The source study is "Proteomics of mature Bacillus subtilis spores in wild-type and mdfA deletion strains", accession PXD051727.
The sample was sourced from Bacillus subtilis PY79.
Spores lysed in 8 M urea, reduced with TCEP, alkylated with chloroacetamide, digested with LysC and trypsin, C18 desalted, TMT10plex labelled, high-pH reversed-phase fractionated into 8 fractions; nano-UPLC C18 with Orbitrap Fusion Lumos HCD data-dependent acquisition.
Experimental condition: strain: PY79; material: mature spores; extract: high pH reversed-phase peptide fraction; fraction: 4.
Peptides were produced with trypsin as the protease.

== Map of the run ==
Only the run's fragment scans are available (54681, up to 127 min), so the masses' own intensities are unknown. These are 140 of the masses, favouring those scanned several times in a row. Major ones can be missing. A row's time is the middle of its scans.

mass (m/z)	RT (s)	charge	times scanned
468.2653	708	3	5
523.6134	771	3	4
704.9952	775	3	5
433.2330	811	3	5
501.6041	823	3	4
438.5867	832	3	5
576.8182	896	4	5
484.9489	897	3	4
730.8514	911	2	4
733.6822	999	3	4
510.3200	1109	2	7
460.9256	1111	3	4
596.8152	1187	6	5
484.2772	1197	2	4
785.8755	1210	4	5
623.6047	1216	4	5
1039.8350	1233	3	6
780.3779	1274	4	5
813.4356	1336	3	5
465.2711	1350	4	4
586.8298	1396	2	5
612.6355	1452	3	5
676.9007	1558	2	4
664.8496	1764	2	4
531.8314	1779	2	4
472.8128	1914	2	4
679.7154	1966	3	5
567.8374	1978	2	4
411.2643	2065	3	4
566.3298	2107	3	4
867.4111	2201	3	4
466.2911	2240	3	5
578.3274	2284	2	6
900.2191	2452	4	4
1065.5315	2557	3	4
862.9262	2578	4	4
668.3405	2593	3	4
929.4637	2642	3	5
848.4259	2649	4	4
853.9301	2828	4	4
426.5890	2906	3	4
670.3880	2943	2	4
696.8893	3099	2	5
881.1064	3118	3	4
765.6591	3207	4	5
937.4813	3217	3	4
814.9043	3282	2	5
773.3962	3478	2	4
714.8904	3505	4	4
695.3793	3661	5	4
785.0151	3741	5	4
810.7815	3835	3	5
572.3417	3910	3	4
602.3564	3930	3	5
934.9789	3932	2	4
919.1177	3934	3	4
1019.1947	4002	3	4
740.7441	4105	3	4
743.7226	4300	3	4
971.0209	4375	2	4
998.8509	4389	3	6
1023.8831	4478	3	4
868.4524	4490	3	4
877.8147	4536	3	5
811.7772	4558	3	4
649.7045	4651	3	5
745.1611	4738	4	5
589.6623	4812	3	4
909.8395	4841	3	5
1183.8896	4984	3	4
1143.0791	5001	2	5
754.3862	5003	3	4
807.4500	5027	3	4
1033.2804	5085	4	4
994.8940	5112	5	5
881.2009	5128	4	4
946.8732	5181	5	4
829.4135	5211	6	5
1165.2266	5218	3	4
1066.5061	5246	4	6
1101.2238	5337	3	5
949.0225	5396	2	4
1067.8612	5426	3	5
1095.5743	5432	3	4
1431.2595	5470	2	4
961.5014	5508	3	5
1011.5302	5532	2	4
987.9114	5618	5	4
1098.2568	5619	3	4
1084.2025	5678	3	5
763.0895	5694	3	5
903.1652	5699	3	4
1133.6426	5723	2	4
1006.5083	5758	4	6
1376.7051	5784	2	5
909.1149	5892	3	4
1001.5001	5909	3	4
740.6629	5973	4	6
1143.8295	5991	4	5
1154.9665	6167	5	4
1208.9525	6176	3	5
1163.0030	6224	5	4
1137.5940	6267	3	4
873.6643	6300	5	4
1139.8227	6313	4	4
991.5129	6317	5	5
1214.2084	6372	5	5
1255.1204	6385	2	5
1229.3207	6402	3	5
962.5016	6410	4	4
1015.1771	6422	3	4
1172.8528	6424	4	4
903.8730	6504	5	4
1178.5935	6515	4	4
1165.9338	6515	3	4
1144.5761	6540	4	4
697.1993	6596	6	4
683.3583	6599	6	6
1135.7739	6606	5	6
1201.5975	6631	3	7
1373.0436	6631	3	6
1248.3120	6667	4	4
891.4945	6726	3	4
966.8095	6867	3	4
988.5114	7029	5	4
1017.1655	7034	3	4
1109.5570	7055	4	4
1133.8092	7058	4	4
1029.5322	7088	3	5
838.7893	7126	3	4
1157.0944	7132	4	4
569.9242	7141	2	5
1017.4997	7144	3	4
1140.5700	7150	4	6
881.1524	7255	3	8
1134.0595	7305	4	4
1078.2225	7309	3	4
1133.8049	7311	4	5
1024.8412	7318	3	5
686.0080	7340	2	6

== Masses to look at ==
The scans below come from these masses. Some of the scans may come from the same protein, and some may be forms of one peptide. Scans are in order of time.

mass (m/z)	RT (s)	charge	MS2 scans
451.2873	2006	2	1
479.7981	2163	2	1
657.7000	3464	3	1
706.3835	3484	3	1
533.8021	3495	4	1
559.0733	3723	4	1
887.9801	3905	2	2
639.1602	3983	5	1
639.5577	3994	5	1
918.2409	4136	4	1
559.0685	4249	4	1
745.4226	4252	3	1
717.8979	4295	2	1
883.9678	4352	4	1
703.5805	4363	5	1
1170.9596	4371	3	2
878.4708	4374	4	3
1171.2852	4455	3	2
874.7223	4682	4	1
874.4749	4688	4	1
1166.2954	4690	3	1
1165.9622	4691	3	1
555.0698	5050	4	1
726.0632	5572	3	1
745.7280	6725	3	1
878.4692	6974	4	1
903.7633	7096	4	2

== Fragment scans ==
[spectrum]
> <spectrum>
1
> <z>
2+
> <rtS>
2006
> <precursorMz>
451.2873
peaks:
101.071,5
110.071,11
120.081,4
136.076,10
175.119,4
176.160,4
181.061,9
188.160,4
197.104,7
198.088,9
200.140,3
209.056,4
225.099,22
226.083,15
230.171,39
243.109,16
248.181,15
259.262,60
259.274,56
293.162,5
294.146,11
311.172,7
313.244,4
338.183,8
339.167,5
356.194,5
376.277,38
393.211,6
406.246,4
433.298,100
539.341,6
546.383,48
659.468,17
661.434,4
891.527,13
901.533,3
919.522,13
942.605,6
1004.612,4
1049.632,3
Top hit: AGNLLGK[TMT6plex] (0.95)
Marked peaks:
101.07,a2
225.10,b3-H2O
226.08,b3-NH3
230.17,intact tag
243.11,b3
338.18,b4-H2O
339.17,b4-NH3
356.19,b4
376.28,y1
433.30,y2
546.38,y3
659.47,y4

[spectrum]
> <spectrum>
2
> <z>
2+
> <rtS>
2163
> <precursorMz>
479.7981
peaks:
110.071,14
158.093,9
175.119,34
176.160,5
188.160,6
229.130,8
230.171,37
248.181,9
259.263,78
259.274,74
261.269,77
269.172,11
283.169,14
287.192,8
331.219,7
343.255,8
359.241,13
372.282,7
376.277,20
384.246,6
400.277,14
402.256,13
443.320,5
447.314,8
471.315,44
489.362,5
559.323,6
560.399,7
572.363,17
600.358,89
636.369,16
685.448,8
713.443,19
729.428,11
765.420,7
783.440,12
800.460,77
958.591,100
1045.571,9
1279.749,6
Top hit: [TMT6plex]-GLAEIAR (0.95)
Marked peaks:
158.09,y1-NH3
175.12,y1
229.13,y2-NH3
230.17,intact tag
287.19,b1
359.24,y3
372.28,a2
400.28,b2
443.32,a3
471.32,b3
559.32,y5
572.36,a4
600.36,b4
685.45,a5
713.44,b5
958.59,precursor

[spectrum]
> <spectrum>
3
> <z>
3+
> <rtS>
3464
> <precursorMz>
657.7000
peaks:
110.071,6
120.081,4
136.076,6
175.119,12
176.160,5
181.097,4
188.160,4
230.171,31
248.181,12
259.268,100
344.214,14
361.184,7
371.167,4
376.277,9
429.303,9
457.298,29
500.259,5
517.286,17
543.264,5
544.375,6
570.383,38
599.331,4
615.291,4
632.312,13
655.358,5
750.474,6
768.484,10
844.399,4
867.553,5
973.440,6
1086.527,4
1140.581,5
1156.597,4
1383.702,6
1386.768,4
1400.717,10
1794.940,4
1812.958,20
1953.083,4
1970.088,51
Top hit: [TMT6plex]-NLIPTVIEQTN[Deamidated]RGER selected as M+1 (0.90)
Marked peaks:
175.12,y1
181.10,y3^2
230.17,intact tag
344.21,b1
361.18,y3
429.30,a2
457.30,b2
500.26,y4-NH3
517.29,y4
570.38,b3
615.29,y5-NH3
632.31,y5
750.47,b5-H2O
768.48,b5
844.40,y7-NH3
867.55,b6
973.44,y8-NH3
1086.53,y9-NH3
1383.70,y12-NH3
1400.72,y12
1970.09,precursor

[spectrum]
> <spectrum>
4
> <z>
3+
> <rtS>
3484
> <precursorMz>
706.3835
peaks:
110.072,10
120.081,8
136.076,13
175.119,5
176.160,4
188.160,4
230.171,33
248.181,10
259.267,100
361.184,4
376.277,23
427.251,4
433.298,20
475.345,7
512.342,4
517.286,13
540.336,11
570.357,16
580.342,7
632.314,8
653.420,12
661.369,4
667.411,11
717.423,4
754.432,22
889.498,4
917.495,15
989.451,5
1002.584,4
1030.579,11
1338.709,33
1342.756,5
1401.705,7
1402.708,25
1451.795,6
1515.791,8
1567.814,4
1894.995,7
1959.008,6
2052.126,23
Top hit: [TMT6plex]-M[Oxidation]NLIPTVIEQTN[Deamidated]RGER (0.50); [TMT6plex]-M[Oxidation]NLIPTVIEQTNRGER selected as M+1 (0.25)
A deamidated peptide is hard to tell from a heavier isotope of the unmodified one.
Marked peaks under the best match:
175.12,y1
230.17,intact tag
361.18,y3
427.25,b2-CH4SO
517.29,y4
540.34,b3-CH4SO
632.31,y5
653.42,b4-CH4SO
717.42,b4

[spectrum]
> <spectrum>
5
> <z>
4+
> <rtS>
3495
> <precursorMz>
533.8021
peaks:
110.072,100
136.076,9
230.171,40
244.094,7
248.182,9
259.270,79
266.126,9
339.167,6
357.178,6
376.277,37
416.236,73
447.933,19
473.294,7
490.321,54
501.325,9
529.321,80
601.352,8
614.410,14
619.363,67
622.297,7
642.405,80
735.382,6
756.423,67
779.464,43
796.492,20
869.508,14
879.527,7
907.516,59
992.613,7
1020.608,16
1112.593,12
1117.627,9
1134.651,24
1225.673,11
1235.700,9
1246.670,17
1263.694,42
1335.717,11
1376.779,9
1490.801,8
Top hit: [TMT6plex]-ADLIHQINELHENK[TMT6plex] (0.99)
Marked peaks:
110.07,imm. H
230.17,intact tag
244.09,int(NE)
266.13,int(HQ)
339.17,int(INE-H2O)
357.18,int(INE)
376.28,y1
416.24,b2
473.29,y2-NH3
490.32,y2
501.33,a3
529.32,b3
601.35,y3-H2O
614.41,a4
619.36,y3
642.41,b4
756.42,y4
779.46,b5
869.51,y5
879.53,a6
907.52,b6
992.61,a7
1020.61,b7
1112.59,y7
1117.63,b8-NH3
1134.65,b8
1225.67,y8
1235.70,a9
1246.67,b9-NH3
1263.69,b9
1335.72,y9-H2O
1376.78,b10
1490.80,y10

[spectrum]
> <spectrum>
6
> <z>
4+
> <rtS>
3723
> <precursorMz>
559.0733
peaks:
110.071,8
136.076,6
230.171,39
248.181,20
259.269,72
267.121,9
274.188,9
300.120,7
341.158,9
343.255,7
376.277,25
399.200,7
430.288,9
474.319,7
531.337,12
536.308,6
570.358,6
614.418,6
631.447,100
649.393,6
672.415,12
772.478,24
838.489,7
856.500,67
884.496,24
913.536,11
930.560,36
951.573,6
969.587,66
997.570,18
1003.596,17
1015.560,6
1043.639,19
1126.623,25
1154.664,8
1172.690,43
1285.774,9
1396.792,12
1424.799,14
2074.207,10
Top hit: [TMT6plex]-ISEIM[Oxidation]EIELPSDVRK[TMT6plex] (0.90)
Marked peaks:
230.17,intact tag
300.12,int(PSD)
343.26,b1
376.28,y1
430.29,b2
531.34,a3
614.42,y3-NH3
631.45,y3
672.42,b4
884.50,b6-CH4SO
913.54,y6-NH3
930.56,y6
1043.64,y7
1126.62,b8-CH4SO
1172.69,y8
1285.77,y9

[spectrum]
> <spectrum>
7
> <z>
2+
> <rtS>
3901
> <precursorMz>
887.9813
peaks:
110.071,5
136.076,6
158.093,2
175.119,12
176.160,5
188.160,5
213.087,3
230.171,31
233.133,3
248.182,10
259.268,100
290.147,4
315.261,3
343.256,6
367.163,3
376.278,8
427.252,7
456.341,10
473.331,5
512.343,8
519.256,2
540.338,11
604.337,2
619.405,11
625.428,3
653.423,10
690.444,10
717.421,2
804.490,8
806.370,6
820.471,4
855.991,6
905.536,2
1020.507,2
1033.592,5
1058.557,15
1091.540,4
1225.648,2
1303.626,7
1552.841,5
Top hit: [TMT6plex]-M[Oxidation]NLIPTVIEQTN[Deamidated]R (0.80)
Marked peaks:
158.09,y1-NH3
175.12,y1
230.17,intact tag
290.15,y2
427.25,b2-CH4SO
519.26,y4
540.34,b3-CH4SO
604.34,b3
653.42,b4-CH4SO
717.42,b4
855.99,precursor-CH4SO^2
1058.56,y9

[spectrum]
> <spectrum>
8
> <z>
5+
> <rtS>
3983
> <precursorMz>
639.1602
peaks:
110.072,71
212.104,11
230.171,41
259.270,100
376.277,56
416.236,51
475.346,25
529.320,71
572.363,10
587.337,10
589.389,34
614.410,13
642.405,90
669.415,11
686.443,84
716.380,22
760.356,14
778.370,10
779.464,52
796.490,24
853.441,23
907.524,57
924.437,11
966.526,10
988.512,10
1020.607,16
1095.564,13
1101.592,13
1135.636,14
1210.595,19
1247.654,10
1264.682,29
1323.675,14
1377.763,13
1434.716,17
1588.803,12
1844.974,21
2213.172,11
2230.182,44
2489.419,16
Top hit: [TMT6plex]-ADLIHQINDQHENK[TMT6plex]DYLPNVK[TMT6plex] (0.65); [TMT6plex]-ADLIHQINELHENK[TMT6plex]DYLPNVK[TMT6plex] selected as M+1 (0.25)
Another sequence also explains some of the peaks.
Marked peaks under the best match:
110.07,imm. H
212.10,int(PN)
230.17,intact tag
376.28,y1
416.24,b2
475.35,y2
529.32,b3
572.36,y3-NH3
587.34,int(NK[TMT6plex]D)
589.39,y3
614.41,a4
642.41,b4
669.42,y4-NH3
686.44,y4
716.38,int(ENK[TMT6plex]D)
779.46,b5
907.52,b6
1020.61,b7
2230.18,b15

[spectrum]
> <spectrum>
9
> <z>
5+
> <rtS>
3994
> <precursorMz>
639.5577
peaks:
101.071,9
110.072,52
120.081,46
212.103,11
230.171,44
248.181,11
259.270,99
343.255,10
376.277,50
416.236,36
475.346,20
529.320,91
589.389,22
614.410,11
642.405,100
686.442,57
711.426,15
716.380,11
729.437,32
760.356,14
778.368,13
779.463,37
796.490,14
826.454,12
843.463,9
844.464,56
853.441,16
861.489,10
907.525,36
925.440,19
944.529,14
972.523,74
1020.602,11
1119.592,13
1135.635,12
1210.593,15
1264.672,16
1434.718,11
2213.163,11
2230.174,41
Top hit: [TMT6plex]-ADLIHQINDQHENK[TMT6plex]DYLPNVK[TMT6plex] selected as M+2 (0.85); [TMT6plex]-ADLIHQIN[Deamidated]DQHENK[TMT6plex]DYLPNVK[TMT6plex] selected as M+1 (0.10)
A deamidated peptide is hard to tell from a heavier isotope of the unmodified one.
Marked peaks under the best match:
101.07,imm. Q
110.07,imm. H
212.10,int(PN)
230.17,intact tag
376.28,y1
416.24,b2
475.35,y2
529.32,b3
589.39,y3
614.41,a4
642.41,b4
686.44,y4
716.38,int(ENK[TMT6plex]D)
779.46,b5
907.53,b6
1020.60,b7
2230.17,b15

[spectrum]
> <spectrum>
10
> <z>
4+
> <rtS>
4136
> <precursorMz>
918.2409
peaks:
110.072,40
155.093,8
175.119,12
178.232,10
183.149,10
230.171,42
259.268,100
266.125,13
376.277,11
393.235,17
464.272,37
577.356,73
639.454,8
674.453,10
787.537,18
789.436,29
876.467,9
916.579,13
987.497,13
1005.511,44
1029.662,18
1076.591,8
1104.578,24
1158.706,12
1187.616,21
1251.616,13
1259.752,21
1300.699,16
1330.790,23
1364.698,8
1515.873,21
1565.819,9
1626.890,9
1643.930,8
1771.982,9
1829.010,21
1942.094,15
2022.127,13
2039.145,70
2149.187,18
Top hit: [TMT6plex]-YALPN[Deamidated]SEVM[Oxidation]IHQPLGGAQGQATEIEIAAK[TMT6plex]R selected as M+2 (0.90)
Marked peaks:
110.07,imm. H
175.12,y1
230.17,intact tag
266.13,int(HQ)
393.24,b1
464.27,b2
577.36,b3
674.45,y4
787.54,y5
789.44,b5
876.47,b6
916.58,y6
987.50,b7-H2O
1005.51,b7
1029.66,y7
1076.59,a8
1104.58,b8
1158.71,y8
1187.62,b9-CH4SO
1251.62,b9
1259.75,y9
1300.70,b10-CH4SO
1330.79,y10
1364.70,b10
1515.87,y12
1565.82,b12-CH4SO
1626.89,y13-NH3
1643.93,y13
1771.98,y15
1829.01,y16
1942.09,y17
2022.13,y18-NH3
2039.15,y18
2149.19,y19-H2O

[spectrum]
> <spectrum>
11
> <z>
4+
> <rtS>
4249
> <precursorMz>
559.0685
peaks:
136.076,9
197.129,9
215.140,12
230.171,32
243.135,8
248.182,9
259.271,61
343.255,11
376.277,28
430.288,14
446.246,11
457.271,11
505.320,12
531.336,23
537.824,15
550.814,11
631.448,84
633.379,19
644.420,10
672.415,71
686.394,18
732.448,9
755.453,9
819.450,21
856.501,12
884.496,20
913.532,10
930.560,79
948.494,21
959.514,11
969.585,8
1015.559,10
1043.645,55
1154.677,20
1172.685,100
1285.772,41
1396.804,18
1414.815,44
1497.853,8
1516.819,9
Same precursor as scan 6, but 9 min later. The peaks in common include scan 6's b2, b4, y1, y3, y6, y7, y8 and y9.
Top hit: [TMT6plex]-ISEIM[Oxidation]EIELPSDVRK[TMT6plex] (0.99)
Marked peaks:
215.14,int(EI-CO)
230.17,intact tag
243.14,int(EI)
343.26,b1
376.28,y1
430.29,b2
457.27,y6-NH3^2
531.34,a3
631.45,y3
644.42,a4
672.42,b4
755.45,b5-CH4SO
819.45,b5
884.50,b6-CH4SO
913.53,y6-NH3
930.56,y6
948.49,b6
1043.65,y7
1154.68,y8-H2O
1172.69,y8
1285.77,y9
1396.80,y10-H2O
1414.82,y10
1497.85,y11-CH4SO

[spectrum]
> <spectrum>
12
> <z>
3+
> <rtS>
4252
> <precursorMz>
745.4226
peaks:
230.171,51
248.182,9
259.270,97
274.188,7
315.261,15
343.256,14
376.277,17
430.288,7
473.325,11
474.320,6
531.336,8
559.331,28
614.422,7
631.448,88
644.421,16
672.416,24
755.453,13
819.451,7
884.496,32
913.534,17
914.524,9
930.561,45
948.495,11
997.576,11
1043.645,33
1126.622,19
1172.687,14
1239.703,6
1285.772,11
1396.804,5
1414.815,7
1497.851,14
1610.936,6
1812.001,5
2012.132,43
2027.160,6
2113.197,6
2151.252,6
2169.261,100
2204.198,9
Top hit: [TMT6plex]-ISEIM[Oxidation]EIELPSDVRK[TMT6plex] selected as M+1 (0.99)
Marked peaks:
230.17,intact tag
315.26,a1
343.26,b1
376.28,y1
430.29,b2
531.34,a3
559.33,b3
614.42,y3-NH3
631.45,y3
644.42,a4
672.42,b4
755.45,b5-CH4SO
819.45,b5
884.50,b6-CH4SO
913.53,y6-NH3
930.56,y6
948.50,b6
997.58,b7-CH4SO
1043.65,y7
1126.62,b8-CH4SO
1172.69,y8
1239.70,b9-CH4SO
1285.77,y9
1396.80,y10-H2O
1414.82,y10
1497.85,y11-CH4SO
1610.94,y12-CH4SO

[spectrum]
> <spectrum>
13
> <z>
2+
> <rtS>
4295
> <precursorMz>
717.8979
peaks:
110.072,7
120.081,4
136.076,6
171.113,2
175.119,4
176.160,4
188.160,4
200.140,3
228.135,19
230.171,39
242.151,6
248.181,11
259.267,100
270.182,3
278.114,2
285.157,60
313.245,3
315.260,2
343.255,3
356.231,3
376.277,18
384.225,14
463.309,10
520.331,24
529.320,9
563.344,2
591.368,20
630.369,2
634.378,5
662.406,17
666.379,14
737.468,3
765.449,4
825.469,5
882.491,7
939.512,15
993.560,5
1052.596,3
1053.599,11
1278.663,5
Top hit: [TMT6plex]-VETAVESLMAR (0.60)
Marked peaks:
175.12,y1
230.17,intact tag
630.37,b4

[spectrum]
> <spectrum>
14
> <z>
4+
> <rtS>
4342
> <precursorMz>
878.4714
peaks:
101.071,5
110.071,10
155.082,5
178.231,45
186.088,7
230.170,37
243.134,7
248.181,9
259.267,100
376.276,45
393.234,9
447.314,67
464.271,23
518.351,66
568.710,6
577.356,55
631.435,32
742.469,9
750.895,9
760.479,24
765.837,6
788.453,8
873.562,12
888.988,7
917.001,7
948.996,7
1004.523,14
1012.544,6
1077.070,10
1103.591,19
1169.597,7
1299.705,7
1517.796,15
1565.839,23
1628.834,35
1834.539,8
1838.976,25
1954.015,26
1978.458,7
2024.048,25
Top hit: [TMT6plex]-YALPNSEVM[Oxidation]IHQPLGGAQGQATEIEIAAK[TMT6plex] (0.99)
Marked peaks:
101.07,imm. Q
110.07,imm. H
186.09,int(QG)
230.17,intact tag
243.13,int(EI)
376.28,y1
393.23,b1
447.31,y2
464.27,b2
518.35,y3
577.36,b3
631.44,y4
742.47,y5-H2O
750.90,b11^2
760.48,y5
788.45,b5
873.56,y6
1004.52,b7
1103.59,b8
1628.83,b12
1838.98,b14
2024.05,b17

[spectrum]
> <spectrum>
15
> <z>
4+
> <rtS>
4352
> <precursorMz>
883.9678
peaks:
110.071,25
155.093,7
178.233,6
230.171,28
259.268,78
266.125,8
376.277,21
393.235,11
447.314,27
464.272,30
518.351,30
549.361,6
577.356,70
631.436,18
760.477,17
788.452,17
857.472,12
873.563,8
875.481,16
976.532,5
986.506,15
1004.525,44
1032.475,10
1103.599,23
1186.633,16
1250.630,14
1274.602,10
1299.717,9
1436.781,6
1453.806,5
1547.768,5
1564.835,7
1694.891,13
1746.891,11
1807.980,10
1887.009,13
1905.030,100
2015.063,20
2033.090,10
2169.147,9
Compared with scan 14, this peptide measures about 21.99 Da heavier. The peaks in common include that scan's b7, b8, y1, y2, y3, y4, y5 and y6.
Top hit: [TMT6plex]-YALPNSEVM[Oxidation]IHQPLGGAQGQATEIEIAAK[TMT6plex] with a sodium ion in place of a proton (+21.982 Da) (unlocalised) (0.90)
Marked peaks:
110.07,imm. H
230.17,intact tag
266.13,int(HQ)
376.28,y1
393.24,b1
447.31,y2
464.27,b2
518.35,y3
549.36,a3
577.36,b3
631.44,y4
760.48,y5
788.45,b5
857.47,b6-H2O
873.56,y6
875.48,b6
976.53,a7
1004.53,b7
1103.60,b8
1186.63,b9-CH4SO
1250.63,b9
1299.72,b10-CH4SO
1436.78,b11-CH4SO
1564.84,b12-CH4SO
1694.89,y15
1807.98,y16
1887.01,y17-H2O
1905.03,y17
2015.06,y18-H2O
2033.09,y18

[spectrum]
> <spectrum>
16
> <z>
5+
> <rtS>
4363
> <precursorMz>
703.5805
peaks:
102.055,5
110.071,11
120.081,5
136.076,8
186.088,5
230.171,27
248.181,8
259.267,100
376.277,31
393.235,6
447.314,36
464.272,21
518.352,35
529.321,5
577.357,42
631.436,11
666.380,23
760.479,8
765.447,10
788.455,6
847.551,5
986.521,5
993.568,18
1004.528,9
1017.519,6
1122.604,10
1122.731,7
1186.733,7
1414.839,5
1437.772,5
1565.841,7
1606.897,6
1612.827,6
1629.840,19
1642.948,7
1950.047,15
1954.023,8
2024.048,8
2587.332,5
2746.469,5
Top hit: [TMT6plex]-YALPNSEVM[Oxidation]IHQPLGGAQGQATEIEIAAK[TMT6plex] selected as M+3 (0.80); [TMT6plex]-YALPNSEVM[Oxidation]IHQ[Deamidated]PLGGAQGQATEIEIAAK[TMT6plex] selected as M+2 (0.05)
A deamidated peptide is hard to tell from a heavier isotope of the unmodified one.
Marked peaks under the best match:
102.06,imm. E
110.07,imm. H
136.08,imm. Y
186.09,int(QG)
230.17,intact tag
376.28,y1
393.24,b1
447.31,y2
464.27,b2
518.35,y3
577.36,b3
631.44,y4
760.48,y5
788.46,b5
986.52,b7-H2O
1004.53,b7
2024.05,b17

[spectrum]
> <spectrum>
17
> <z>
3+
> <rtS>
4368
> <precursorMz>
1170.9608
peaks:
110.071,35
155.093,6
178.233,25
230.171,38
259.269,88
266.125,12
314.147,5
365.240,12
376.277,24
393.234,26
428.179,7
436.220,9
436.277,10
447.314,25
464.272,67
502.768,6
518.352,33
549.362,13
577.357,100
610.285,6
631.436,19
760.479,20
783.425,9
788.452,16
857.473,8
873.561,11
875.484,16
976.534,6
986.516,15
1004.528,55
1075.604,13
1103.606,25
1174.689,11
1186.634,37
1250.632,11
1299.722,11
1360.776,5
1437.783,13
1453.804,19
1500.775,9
Same neutral mass as scan 14, at another charge and at about the same time. Recurring here: that scan's b7, b8, y1, y2, y3, y4, y5 and y6.
Top hit: [TMT6plex]-YALPNSEVM[Oxidation]IHQPLGGAQGQATEIEIAAK[TMT6plex] (0.99)
Marked peaks:
110.07,imm. H
230.17,intact tag
266.13,int(HQ)
314.15,int(QGQ)
365.24,a1
376.28,y1
393.23,b1
428.18,int(PNSE)
436.28,a2
447.31,y2
464.27,b2
518.35,y3
549.36,a3
577.36,b3
631.44,y4
760.48,y5
788.45,b5
857.47,b6-H2O
873.56,y6
875.48,b6
976.53,a7
986.52,b7-H2O
1004.53,b7
1075.60,a8
1103.61,b8
1174.69,y9
1186.63,b9-CH4SO
1250.63,b9
1299.72,b10-CH4SO
1500.78,b11

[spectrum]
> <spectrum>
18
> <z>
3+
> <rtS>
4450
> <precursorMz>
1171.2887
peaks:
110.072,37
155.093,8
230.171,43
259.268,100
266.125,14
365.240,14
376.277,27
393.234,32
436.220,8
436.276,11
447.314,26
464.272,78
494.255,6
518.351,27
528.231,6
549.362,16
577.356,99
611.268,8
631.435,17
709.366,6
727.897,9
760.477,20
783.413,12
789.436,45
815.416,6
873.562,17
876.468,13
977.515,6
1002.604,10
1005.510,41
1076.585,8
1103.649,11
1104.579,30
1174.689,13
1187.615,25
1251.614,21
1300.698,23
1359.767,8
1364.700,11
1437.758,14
Relative to scan 17, the neutral mass is about 0.98 Da heavier. Shared peaks include that scan's b3, y1, y2, y3, y4, y5, y6 and y9. Shifted by that mass: scan 17's b5 to 789.44, b6 to 876.47, b7 to 1005.51, b8 to 1104.58, b9 to 1251.61.
Top hit: [TMT6plex]-YALPN[Deamidated]SEVM[Oxidation]IHQPLGGAQGQATEIEIAAK[TMT6plex] (0.98)
Marked peaks:
110.07,imm. H
230.17,intact tag
266.13,int(HQ)
365.24,a1
376.28,y1
393.23,b1
436.28,a2
447.31,y2
464.27,b2
518.35,y3
528.23,int(PN[Deamidated]SEV)
549.36,a3
577.36,b3
631.44,y4
760.48,y5
789.44,b5
815.42,b12^2
873.56,y6
876.47,b6
977.52,a7
1002.60,y7
1005.51,b7
1076.59,a8
1103.65,y8
1104.58,b8
1174.69,y9
1187.62,b9-CH4SO
1251.61,b9
1300.70,b10-CH4SO
1359.77,y11
1364.70,b10
1437.76,b11-CH4SO

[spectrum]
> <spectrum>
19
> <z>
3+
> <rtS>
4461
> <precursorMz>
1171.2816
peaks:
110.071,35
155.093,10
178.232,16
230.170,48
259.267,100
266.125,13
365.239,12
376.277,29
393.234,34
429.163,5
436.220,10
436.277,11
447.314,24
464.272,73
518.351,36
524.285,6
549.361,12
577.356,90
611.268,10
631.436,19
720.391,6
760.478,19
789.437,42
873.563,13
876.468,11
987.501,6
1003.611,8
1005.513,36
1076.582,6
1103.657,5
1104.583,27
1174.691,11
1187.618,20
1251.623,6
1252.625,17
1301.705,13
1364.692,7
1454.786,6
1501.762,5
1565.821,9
Same precursor as scan 18 and at about the same time. Recurring here: that scan's y1, y2, y3, y4, y5, y6, y8 and y9.
Top hit: [TMT6plex]-YALPN[Deamidated]SEVM[Oxidation]IHQPLGGAQGQATEIEIAAK[TMT6plex] (0.98)
Marked peaks:
110.07,imm. H
230.17,intact tag
266.13,int(HQ)
365.24,a1
376.28,y1
393.23,b1
429.16,int(PN[Deamidated]SE)
436.28,a2
447.31,y2
464.27,b2
518.35,y3
524.29,int(PLGGAQ)
549.36,a3
577.36,b3
631.44,y4
760.48,y5
789.44,b5
873.56,y6
876.47,b6
987.50,b7-H2O
1005.51,b7
1076.58,a8
1103.66,y8
1104.58,b8
1174.69,y9
1187.62,b9-CH4SO
1251.62,b9
1364.69,b10
1501.76,b11
1565.82,b12-CH4SO

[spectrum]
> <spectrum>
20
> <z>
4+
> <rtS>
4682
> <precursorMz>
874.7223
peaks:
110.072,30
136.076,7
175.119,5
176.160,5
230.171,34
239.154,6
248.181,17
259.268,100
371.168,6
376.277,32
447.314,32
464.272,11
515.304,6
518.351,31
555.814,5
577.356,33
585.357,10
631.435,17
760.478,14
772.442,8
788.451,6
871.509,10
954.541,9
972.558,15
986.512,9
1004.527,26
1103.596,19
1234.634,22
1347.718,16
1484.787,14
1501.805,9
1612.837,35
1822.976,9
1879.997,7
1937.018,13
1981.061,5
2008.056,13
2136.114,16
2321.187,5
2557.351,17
Top hit: [TMT6plex]-YALPNSEVMIHQPLGGAQGQATEIEIAAK[TMT6plex] selected as M+1 (0.95)
Marked peaks:
110.07,imm. H
136.08,imm. Y
230.17,intact tag
376.28,y1
447.31,y2
464.27,b2
518.35,y3
577.36,b3
631.44,y4
760.48,y5
788.45,b5
986.51,b7-H2O
1004.53,b7
1103.60,b8
1234.63,b9
1347.72,b10
1484.79,b11
1612.84,b12
1822.98,b14
1880.00,b15
1937.02,b16
2008.06,b17
2136.11,b18
2321.19,b20

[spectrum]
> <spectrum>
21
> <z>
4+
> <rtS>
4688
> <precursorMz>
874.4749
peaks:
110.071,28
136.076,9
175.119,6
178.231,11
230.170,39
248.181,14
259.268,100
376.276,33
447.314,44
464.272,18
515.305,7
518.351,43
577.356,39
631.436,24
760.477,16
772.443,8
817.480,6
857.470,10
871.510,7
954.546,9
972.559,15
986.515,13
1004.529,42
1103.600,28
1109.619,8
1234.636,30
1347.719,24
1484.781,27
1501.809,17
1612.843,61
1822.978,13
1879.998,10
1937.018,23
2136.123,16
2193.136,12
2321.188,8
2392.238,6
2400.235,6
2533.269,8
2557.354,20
Relative to scan 14, this peptide measures about 15.99 Da lighter. Recurring here: that scan's b3, b7, b8, y1, y2, y3, y4 and y5. Shifted by that mass: that scan's b12 to 1612.84, b14 to 1822.98.
Top hit: [TMT6plex]-YALPNSEVMIHQPLGGAQGQATEIEIAAK[TMT6plex] (0.99)
Marked peaks:
110.07,imm. H
136.08,imm. Y
230.17,intact tag
376.28,y1
447.31,y2
464.27,b2
518.35,y3
577.36,b3
631.44,y4
760.48,y5
857.47,b6-H2O
986.52,b7-H2O
1004.53,b7
1103.60,b8
1234.64,b9
1347.72,b10
1484.78,b11
1612.84,b12
1822.98,b14
1880.00,b15
1937.02,b16
2136.12,b18
2193.14,b19
2321.19,b20
2392.24,b21

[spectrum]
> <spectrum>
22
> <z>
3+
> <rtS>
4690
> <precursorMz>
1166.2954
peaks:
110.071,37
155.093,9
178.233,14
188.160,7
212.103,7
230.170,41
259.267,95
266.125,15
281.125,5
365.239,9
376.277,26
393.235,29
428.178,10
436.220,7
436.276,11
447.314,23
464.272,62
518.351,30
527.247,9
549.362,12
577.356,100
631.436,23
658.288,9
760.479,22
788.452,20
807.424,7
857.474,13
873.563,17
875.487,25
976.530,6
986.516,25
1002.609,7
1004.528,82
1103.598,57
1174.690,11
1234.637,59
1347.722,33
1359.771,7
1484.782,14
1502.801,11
Top hit: [TMT6plex]-YALPNSEVMIHQPLGGAQGQATEIEIAAK[TMT6plex] selected as M+2 (0.80); [TMT6plex]-YALPNSEVMIHQ[Deamidated]PLGGAQGQATEIEIAAK[TMT6plex] selected as M+1 (0.15)
A deamidated peptide is hard to tell from a heavier isotope of the unmodified one.
Marked peaks under the best match:
110.07,imm. H
212.10,int(PN)
230.17,intact tag
266.13,int(HQ)
365.24,a1
376.28,y1
393.24,b1
428.18,int(PNSE)
436.28,a2
447.31,y2
464.27,b2
518.35,y3
527.25,int(PNSEV)
549.36,a3
577.36,b3
631.44,y4
658.29,int(PNSEVM)
760.48,y5
788.45,b5
857.47,b6-H2O
873.56,y6
875.49,b6
976.53,a7
986.52,b7-H2O
1002.61,y7
1004.53,b7
1103.60,b8
1174.69,y9
1234.64,b9
1347.72,b10
1359.77,y11
1484.78,b11

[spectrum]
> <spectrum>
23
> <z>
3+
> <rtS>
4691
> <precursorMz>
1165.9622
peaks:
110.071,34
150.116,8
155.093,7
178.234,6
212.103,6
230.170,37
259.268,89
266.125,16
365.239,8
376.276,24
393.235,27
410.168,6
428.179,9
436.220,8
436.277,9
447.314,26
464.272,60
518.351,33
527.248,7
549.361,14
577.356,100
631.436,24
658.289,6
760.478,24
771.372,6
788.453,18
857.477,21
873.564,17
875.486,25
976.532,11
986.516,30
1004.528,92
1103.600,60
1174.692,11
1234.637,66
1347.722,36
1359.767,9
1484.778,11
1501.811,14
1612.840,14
Top hit: [TMT6plex]-YALPNSEVMIHQPLGGAQGQATEIEIAAK[TMT6plex] selected as M+1 (0.95)
Marked peaks:
110.07,imm. H
212.10,int(PN)
230.17,intact tag
266.13,int(HQ)
365.24,a1
376.28,y1
393.24,b1
428.18,int(PNSE)
436.28,a2
447.31,y2
464.27,b2
518.35,y3
527.25,int(PNSEV)
549.36,a3
577.36,b3
631.44,y4
658.29,int(PNSEVM)
760.48,y5
788.45,b5
857.48,b6-H2O
873.56,y6
875.49,b6
976.53,a7
986.52,b7-H2O
1004.53,b7
1103.60,b8
1174.69,y9
1234.64,b9
1347.72,b10
1359.77,y11
1484.78,b11
1612.84,b12

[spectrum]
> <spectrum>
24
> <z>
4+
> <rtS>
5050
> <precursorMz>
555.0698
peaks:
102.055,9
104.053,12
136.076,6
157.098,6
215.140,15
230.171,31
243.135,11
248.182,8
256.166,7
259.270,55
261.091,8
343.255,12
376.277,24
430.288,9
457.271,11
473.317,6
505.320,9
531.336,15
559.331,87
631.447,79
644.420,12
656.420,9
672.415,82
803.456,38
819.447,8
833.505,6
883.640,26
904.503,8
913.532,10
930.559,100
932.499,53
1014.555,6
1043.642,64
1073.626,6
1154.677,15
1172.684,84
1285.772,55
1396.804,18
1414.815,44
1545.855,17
Against scan 11, this peptide measures about 15.99 Da lighter. Recurring here: that scan's b4, y1, y3, y6, y7, y8, y9 and y10. Moved by the same mass: that scan's b5 to 803.46, b6 to 932.50.
Top hit: [TMT6plex]-ISEIMEIELPSDVRK[TMT6plex] (0.99)
Marked peaks:
102.06,imm. E
104.05,imm. M
215.14,int(EI-CO)
230.17,intact tag
243.14,int(EI)
261.09,int(ME)
343.26,b1
376.28,y1
430.29,b2
457.27,y6-NH3^2
531.34,a3
559.33,b3
631.45,y3
644.42,a4
672.42,b4
803.46,b5
833.51,y5
904.50,a6
913.53,y6-NH3
930.56,y6
932.50,b6
1043.64,y7
1154.68,y8-H2O
1172.68,y8
1285.77,y9
1396.80,y10-H2O
1414.82,y10
1545.86,y11

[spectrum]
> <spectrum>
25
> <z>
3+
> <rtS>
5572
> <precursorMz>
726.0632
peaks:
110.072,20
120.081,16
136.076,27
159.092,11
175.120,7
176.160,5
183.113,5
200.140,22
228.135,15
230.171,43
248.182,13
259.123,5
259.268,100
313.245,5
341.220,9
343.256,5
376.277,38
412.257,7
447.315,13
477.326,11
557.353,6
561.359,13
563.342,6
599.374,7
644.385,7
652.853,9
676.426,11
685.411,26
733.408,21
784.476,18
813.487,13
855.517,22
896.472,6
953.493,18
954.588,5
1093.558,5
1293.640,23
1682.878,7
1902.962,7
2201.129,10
Top hit: NIIALAAGITDGLGYGDNAK[TMT6plex] (0.90)
Marked peaks:
136.08,imm. Y
200.14,a2
228.14,b2
230.17,intact tag
341.22,b3
376.28,y1
412.26,b4
447.32,y2
561.36,y3
733.41,y5
896.47,y6
953.49,y7

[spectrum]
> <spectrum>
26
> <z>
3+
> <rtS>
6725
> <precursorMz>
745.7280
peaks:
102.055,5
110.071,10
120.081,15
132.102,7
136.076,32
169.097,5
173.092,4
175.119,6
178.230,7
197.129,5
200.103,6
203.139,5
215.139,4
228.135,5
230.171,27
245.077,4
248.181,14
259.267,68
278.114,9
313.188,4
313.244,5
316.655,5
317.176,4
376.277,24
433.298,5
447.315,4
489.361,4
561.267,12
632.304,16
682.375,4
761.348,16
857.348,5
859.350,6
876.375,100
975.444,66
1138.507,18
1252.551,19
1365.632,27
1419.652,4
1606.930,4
Top hit: none found
Seems to contain ions of: [TMT6plex]-GC[Carbamidomethyl]NAEDVYNLALITAAQAL, charge 3, m/z 746.06; its peaks: y1 132.10, y2 203.14, b3 561.27, b4 632.30, b5 761.35, b6 876.38, b7 975.44, b8 1138.51, b9 1252.55, b10 1365.63

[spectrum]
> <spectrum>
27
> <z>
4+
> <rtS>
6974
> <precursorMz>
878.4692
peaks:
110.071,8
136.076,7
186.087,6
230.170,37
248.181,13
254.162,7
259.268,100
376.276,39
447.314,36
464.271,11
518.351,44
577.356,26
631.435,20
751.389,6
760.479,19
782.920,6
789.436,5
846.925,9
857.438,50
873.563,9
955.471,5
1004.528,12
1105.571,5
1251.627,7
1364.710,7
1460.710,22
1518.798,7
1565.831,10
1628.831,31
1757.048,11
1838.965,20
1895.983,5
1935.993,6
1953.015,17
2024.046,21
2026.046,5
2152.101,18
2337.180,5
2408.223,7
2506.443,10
Same precursor as scan 14, but 44 min later. The peaks in common include scan 14's b14, b17, y1, y2, y3, y4, y5 and y6.
Top hit: [TMT6plex]-YALPNSEVM[Oxidation]IHQPLGGAQGQATEIEIAAK[TMT6plex] (0.99)
Marked peaks:
110.07,imm. H
136.08,imm. Y
186.09,int(QG)
230.17,intact tag
376.28,y1
447.31,y2
464.27,b2
518.35,y3
577.36,b3
631.44,y4
760.48,y5
873.56,y6
1004.53,b7
1628.83,b12
1838.97,b14
1895.98,b15
1935.99,b16-NH3
1953.02,b16
2024.05,b17
2152.10,b18
2337.18,b20
2408.22,b21

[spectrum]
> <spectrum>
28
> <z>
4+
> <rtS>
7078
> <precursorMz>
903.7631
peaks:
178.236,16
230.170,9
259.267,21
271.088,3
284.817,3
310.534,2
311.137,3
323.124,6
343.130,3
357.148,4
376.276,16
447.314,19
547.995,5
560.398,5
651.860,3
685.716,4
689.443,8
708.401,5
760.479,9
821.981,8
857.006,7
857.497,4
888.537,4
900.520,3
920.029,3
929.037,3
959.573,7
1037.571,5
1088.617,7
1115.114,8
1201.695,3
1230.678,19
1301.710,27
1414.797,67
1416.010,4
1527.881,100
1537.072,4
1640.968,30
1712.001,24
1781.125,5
Top hit: not identified
Seems to contain ions of: [TMT6plex]-SK[TMT6plex]NETPDALLIASGSEVGLAIEAQAELAK[TMT6plex], charge 4, m/z 904.01; its peaks: y1 376.28, y2 447.31, y3 560.40, y4 689.44, y5 760.48, y6 888.54, y7 959.57, y8 1088.62, y9 1201.70, b7 1230.68, b8 1301.71, b9 1414.80, b10 1527.88, b11 1640.97, b12 1712.00

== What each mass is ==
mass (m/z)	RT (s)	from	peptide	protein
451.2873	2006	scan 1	AGNLLGK[TMT6plex]	gpsA
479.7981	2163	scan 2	[TMT6plex]-GLAEIAR	gpsA (or a close relative)
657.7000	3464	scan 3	[TMT6plex]-NLIPTVIEQTN[Deamidated]RGER selected as M+1	clpP
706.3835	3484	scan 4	[TMT6plex]-M[Oxidation]NLIPTVIEQTN[Deamidated]RGER (uncertain)	clpP, if the peptide is right
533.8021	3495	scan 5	[TMT6plex]-ADLIHQINELHENK[TMT6plex]	gpsA
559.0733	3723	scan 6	[TMT6plex]-ISEIM[Oxidation]EIELPSDVRK[TMT6plex]	gpsA
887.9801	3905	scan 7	[TMT6plex]-M[Oxidation]NLIPTVIEQTN[Deamidated]R (uncertain)	clpP, if the peptide is right
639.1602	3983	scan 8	[TMT6plex]-ADLIHQINDQHENK[TMT6plex]DYLPNVK[TMT6plex] (uncertain)	a variant or close relative of gpsA, if the peptide is right
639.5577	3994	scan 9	[TMT6plex]-ADLIHQINDQHENK[TMT6plex]DYLPNVK[TMT6plex] selected as M+2	a variant or close relative of gpsA
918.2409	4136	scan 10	[TMT6plex]-YALPN[Deamidated]SEVM[Oxidation]IHQPLGGAQGQATEIEIAAK[TMT6plex]R selected as M+2	clpP
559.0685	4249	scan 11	[TMT6plex]-ISEIM[Oxidation]EIELPSDVRK[TMT6plex]	gpsA
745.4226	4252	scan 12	[TMT6plex]-ISEIM[Oxidation]EIELPSDVRK[TMT6plex] selected as M+1	gpsA
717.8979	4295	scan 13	[TMT6plex]-VETAVESLMAR (uncertain)	gpsA, if the peptide is right
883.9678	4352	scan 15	[TMT6plex]-YALPNSEVM[Oxidation]IHQPLGGAQGQATEIEIAAK[TMT6plex] with a sodium ion in place of a proton (+21.982 Da); the site is not settled	clpP
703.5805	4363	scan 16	[TMT6plex]-YALPNSEVM[Oxidation]IHQPLGGAQGQATEIEIAAK[TMT6plex] selected as M+3 (uncertain)	clpP
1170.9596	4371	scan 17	[TMT6plex]-YALPNSEVM[Oxidation]IHQPLGGAQGQATEIEIAAK[TMT6plex]	clpP
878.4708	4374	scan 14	[TMT6plex]-YALPNSEVM[Oxidation]IHQPLGGAQGQATEIEIAAK[TMT6plex]	clpP
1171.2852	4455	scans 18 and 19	[TMT6plex]-YALPN[Deamidated]SEVM[Oxidation]IHQPLGGAQGQATEIEIAAK[TMT6plex]	clpP
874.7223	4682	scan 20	[TMT6plex]-YALPNSEVMIHQPLGGAQGQATEIEIAAK[TMT6plex] selected as M+1	clpP
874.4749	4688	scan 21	[TMT6plex]-YALPNSEVMIHQPLGGAQGQATEIEIAAK[TMT6plex]	clpP
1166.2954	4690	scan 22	[TMT6plex]-YALPNSEVMIHQPLGGAQGQATEIEIAAK[TMT6plex] selected as M+2 (uncertain)	clpP
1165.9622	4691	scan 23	[TMT6plex]-YALPNSEVMIHQPLGGAQGQATEIEIAAK[TMT6plex] selected as M+1	clpP
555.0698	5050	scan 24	[TMT6plex]-ISEIMEIELPSDVRK[TMT6plex]	gpsA
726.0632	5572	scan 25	NIIALAAGITDGLGYGDNAK[TMT6plex]	gpsA
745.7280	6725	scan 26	unknown	-
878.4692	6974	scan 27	[TMT6plex]-YALPNSEVM[Oxidation]IHQPLGGAQGQATEIEIAAK[TMT6plex]	clpP
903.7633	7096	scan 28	unknown	-

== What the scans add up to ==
- Scans 1, 2, 5, 6, 9, 11, 12, 24 and 25: 6 peptides of Glycerol-3-phosphate dehydrogenase [NAD(P)+] (gpsA, P46919) or of its close relatives. Scans 8 and 13 may belong here too.
- Scans 3, 10, 14, 15, 16, 17, 18, 19, 20, 21, 22, 23 and 27: 3 peptides of ATP-dependent Clp protease proteolytic subunit (clpP, P80244). These scans cover residues 2-16 and 113-142 of its 197 residues. Scans 4 and 7 may belong here too.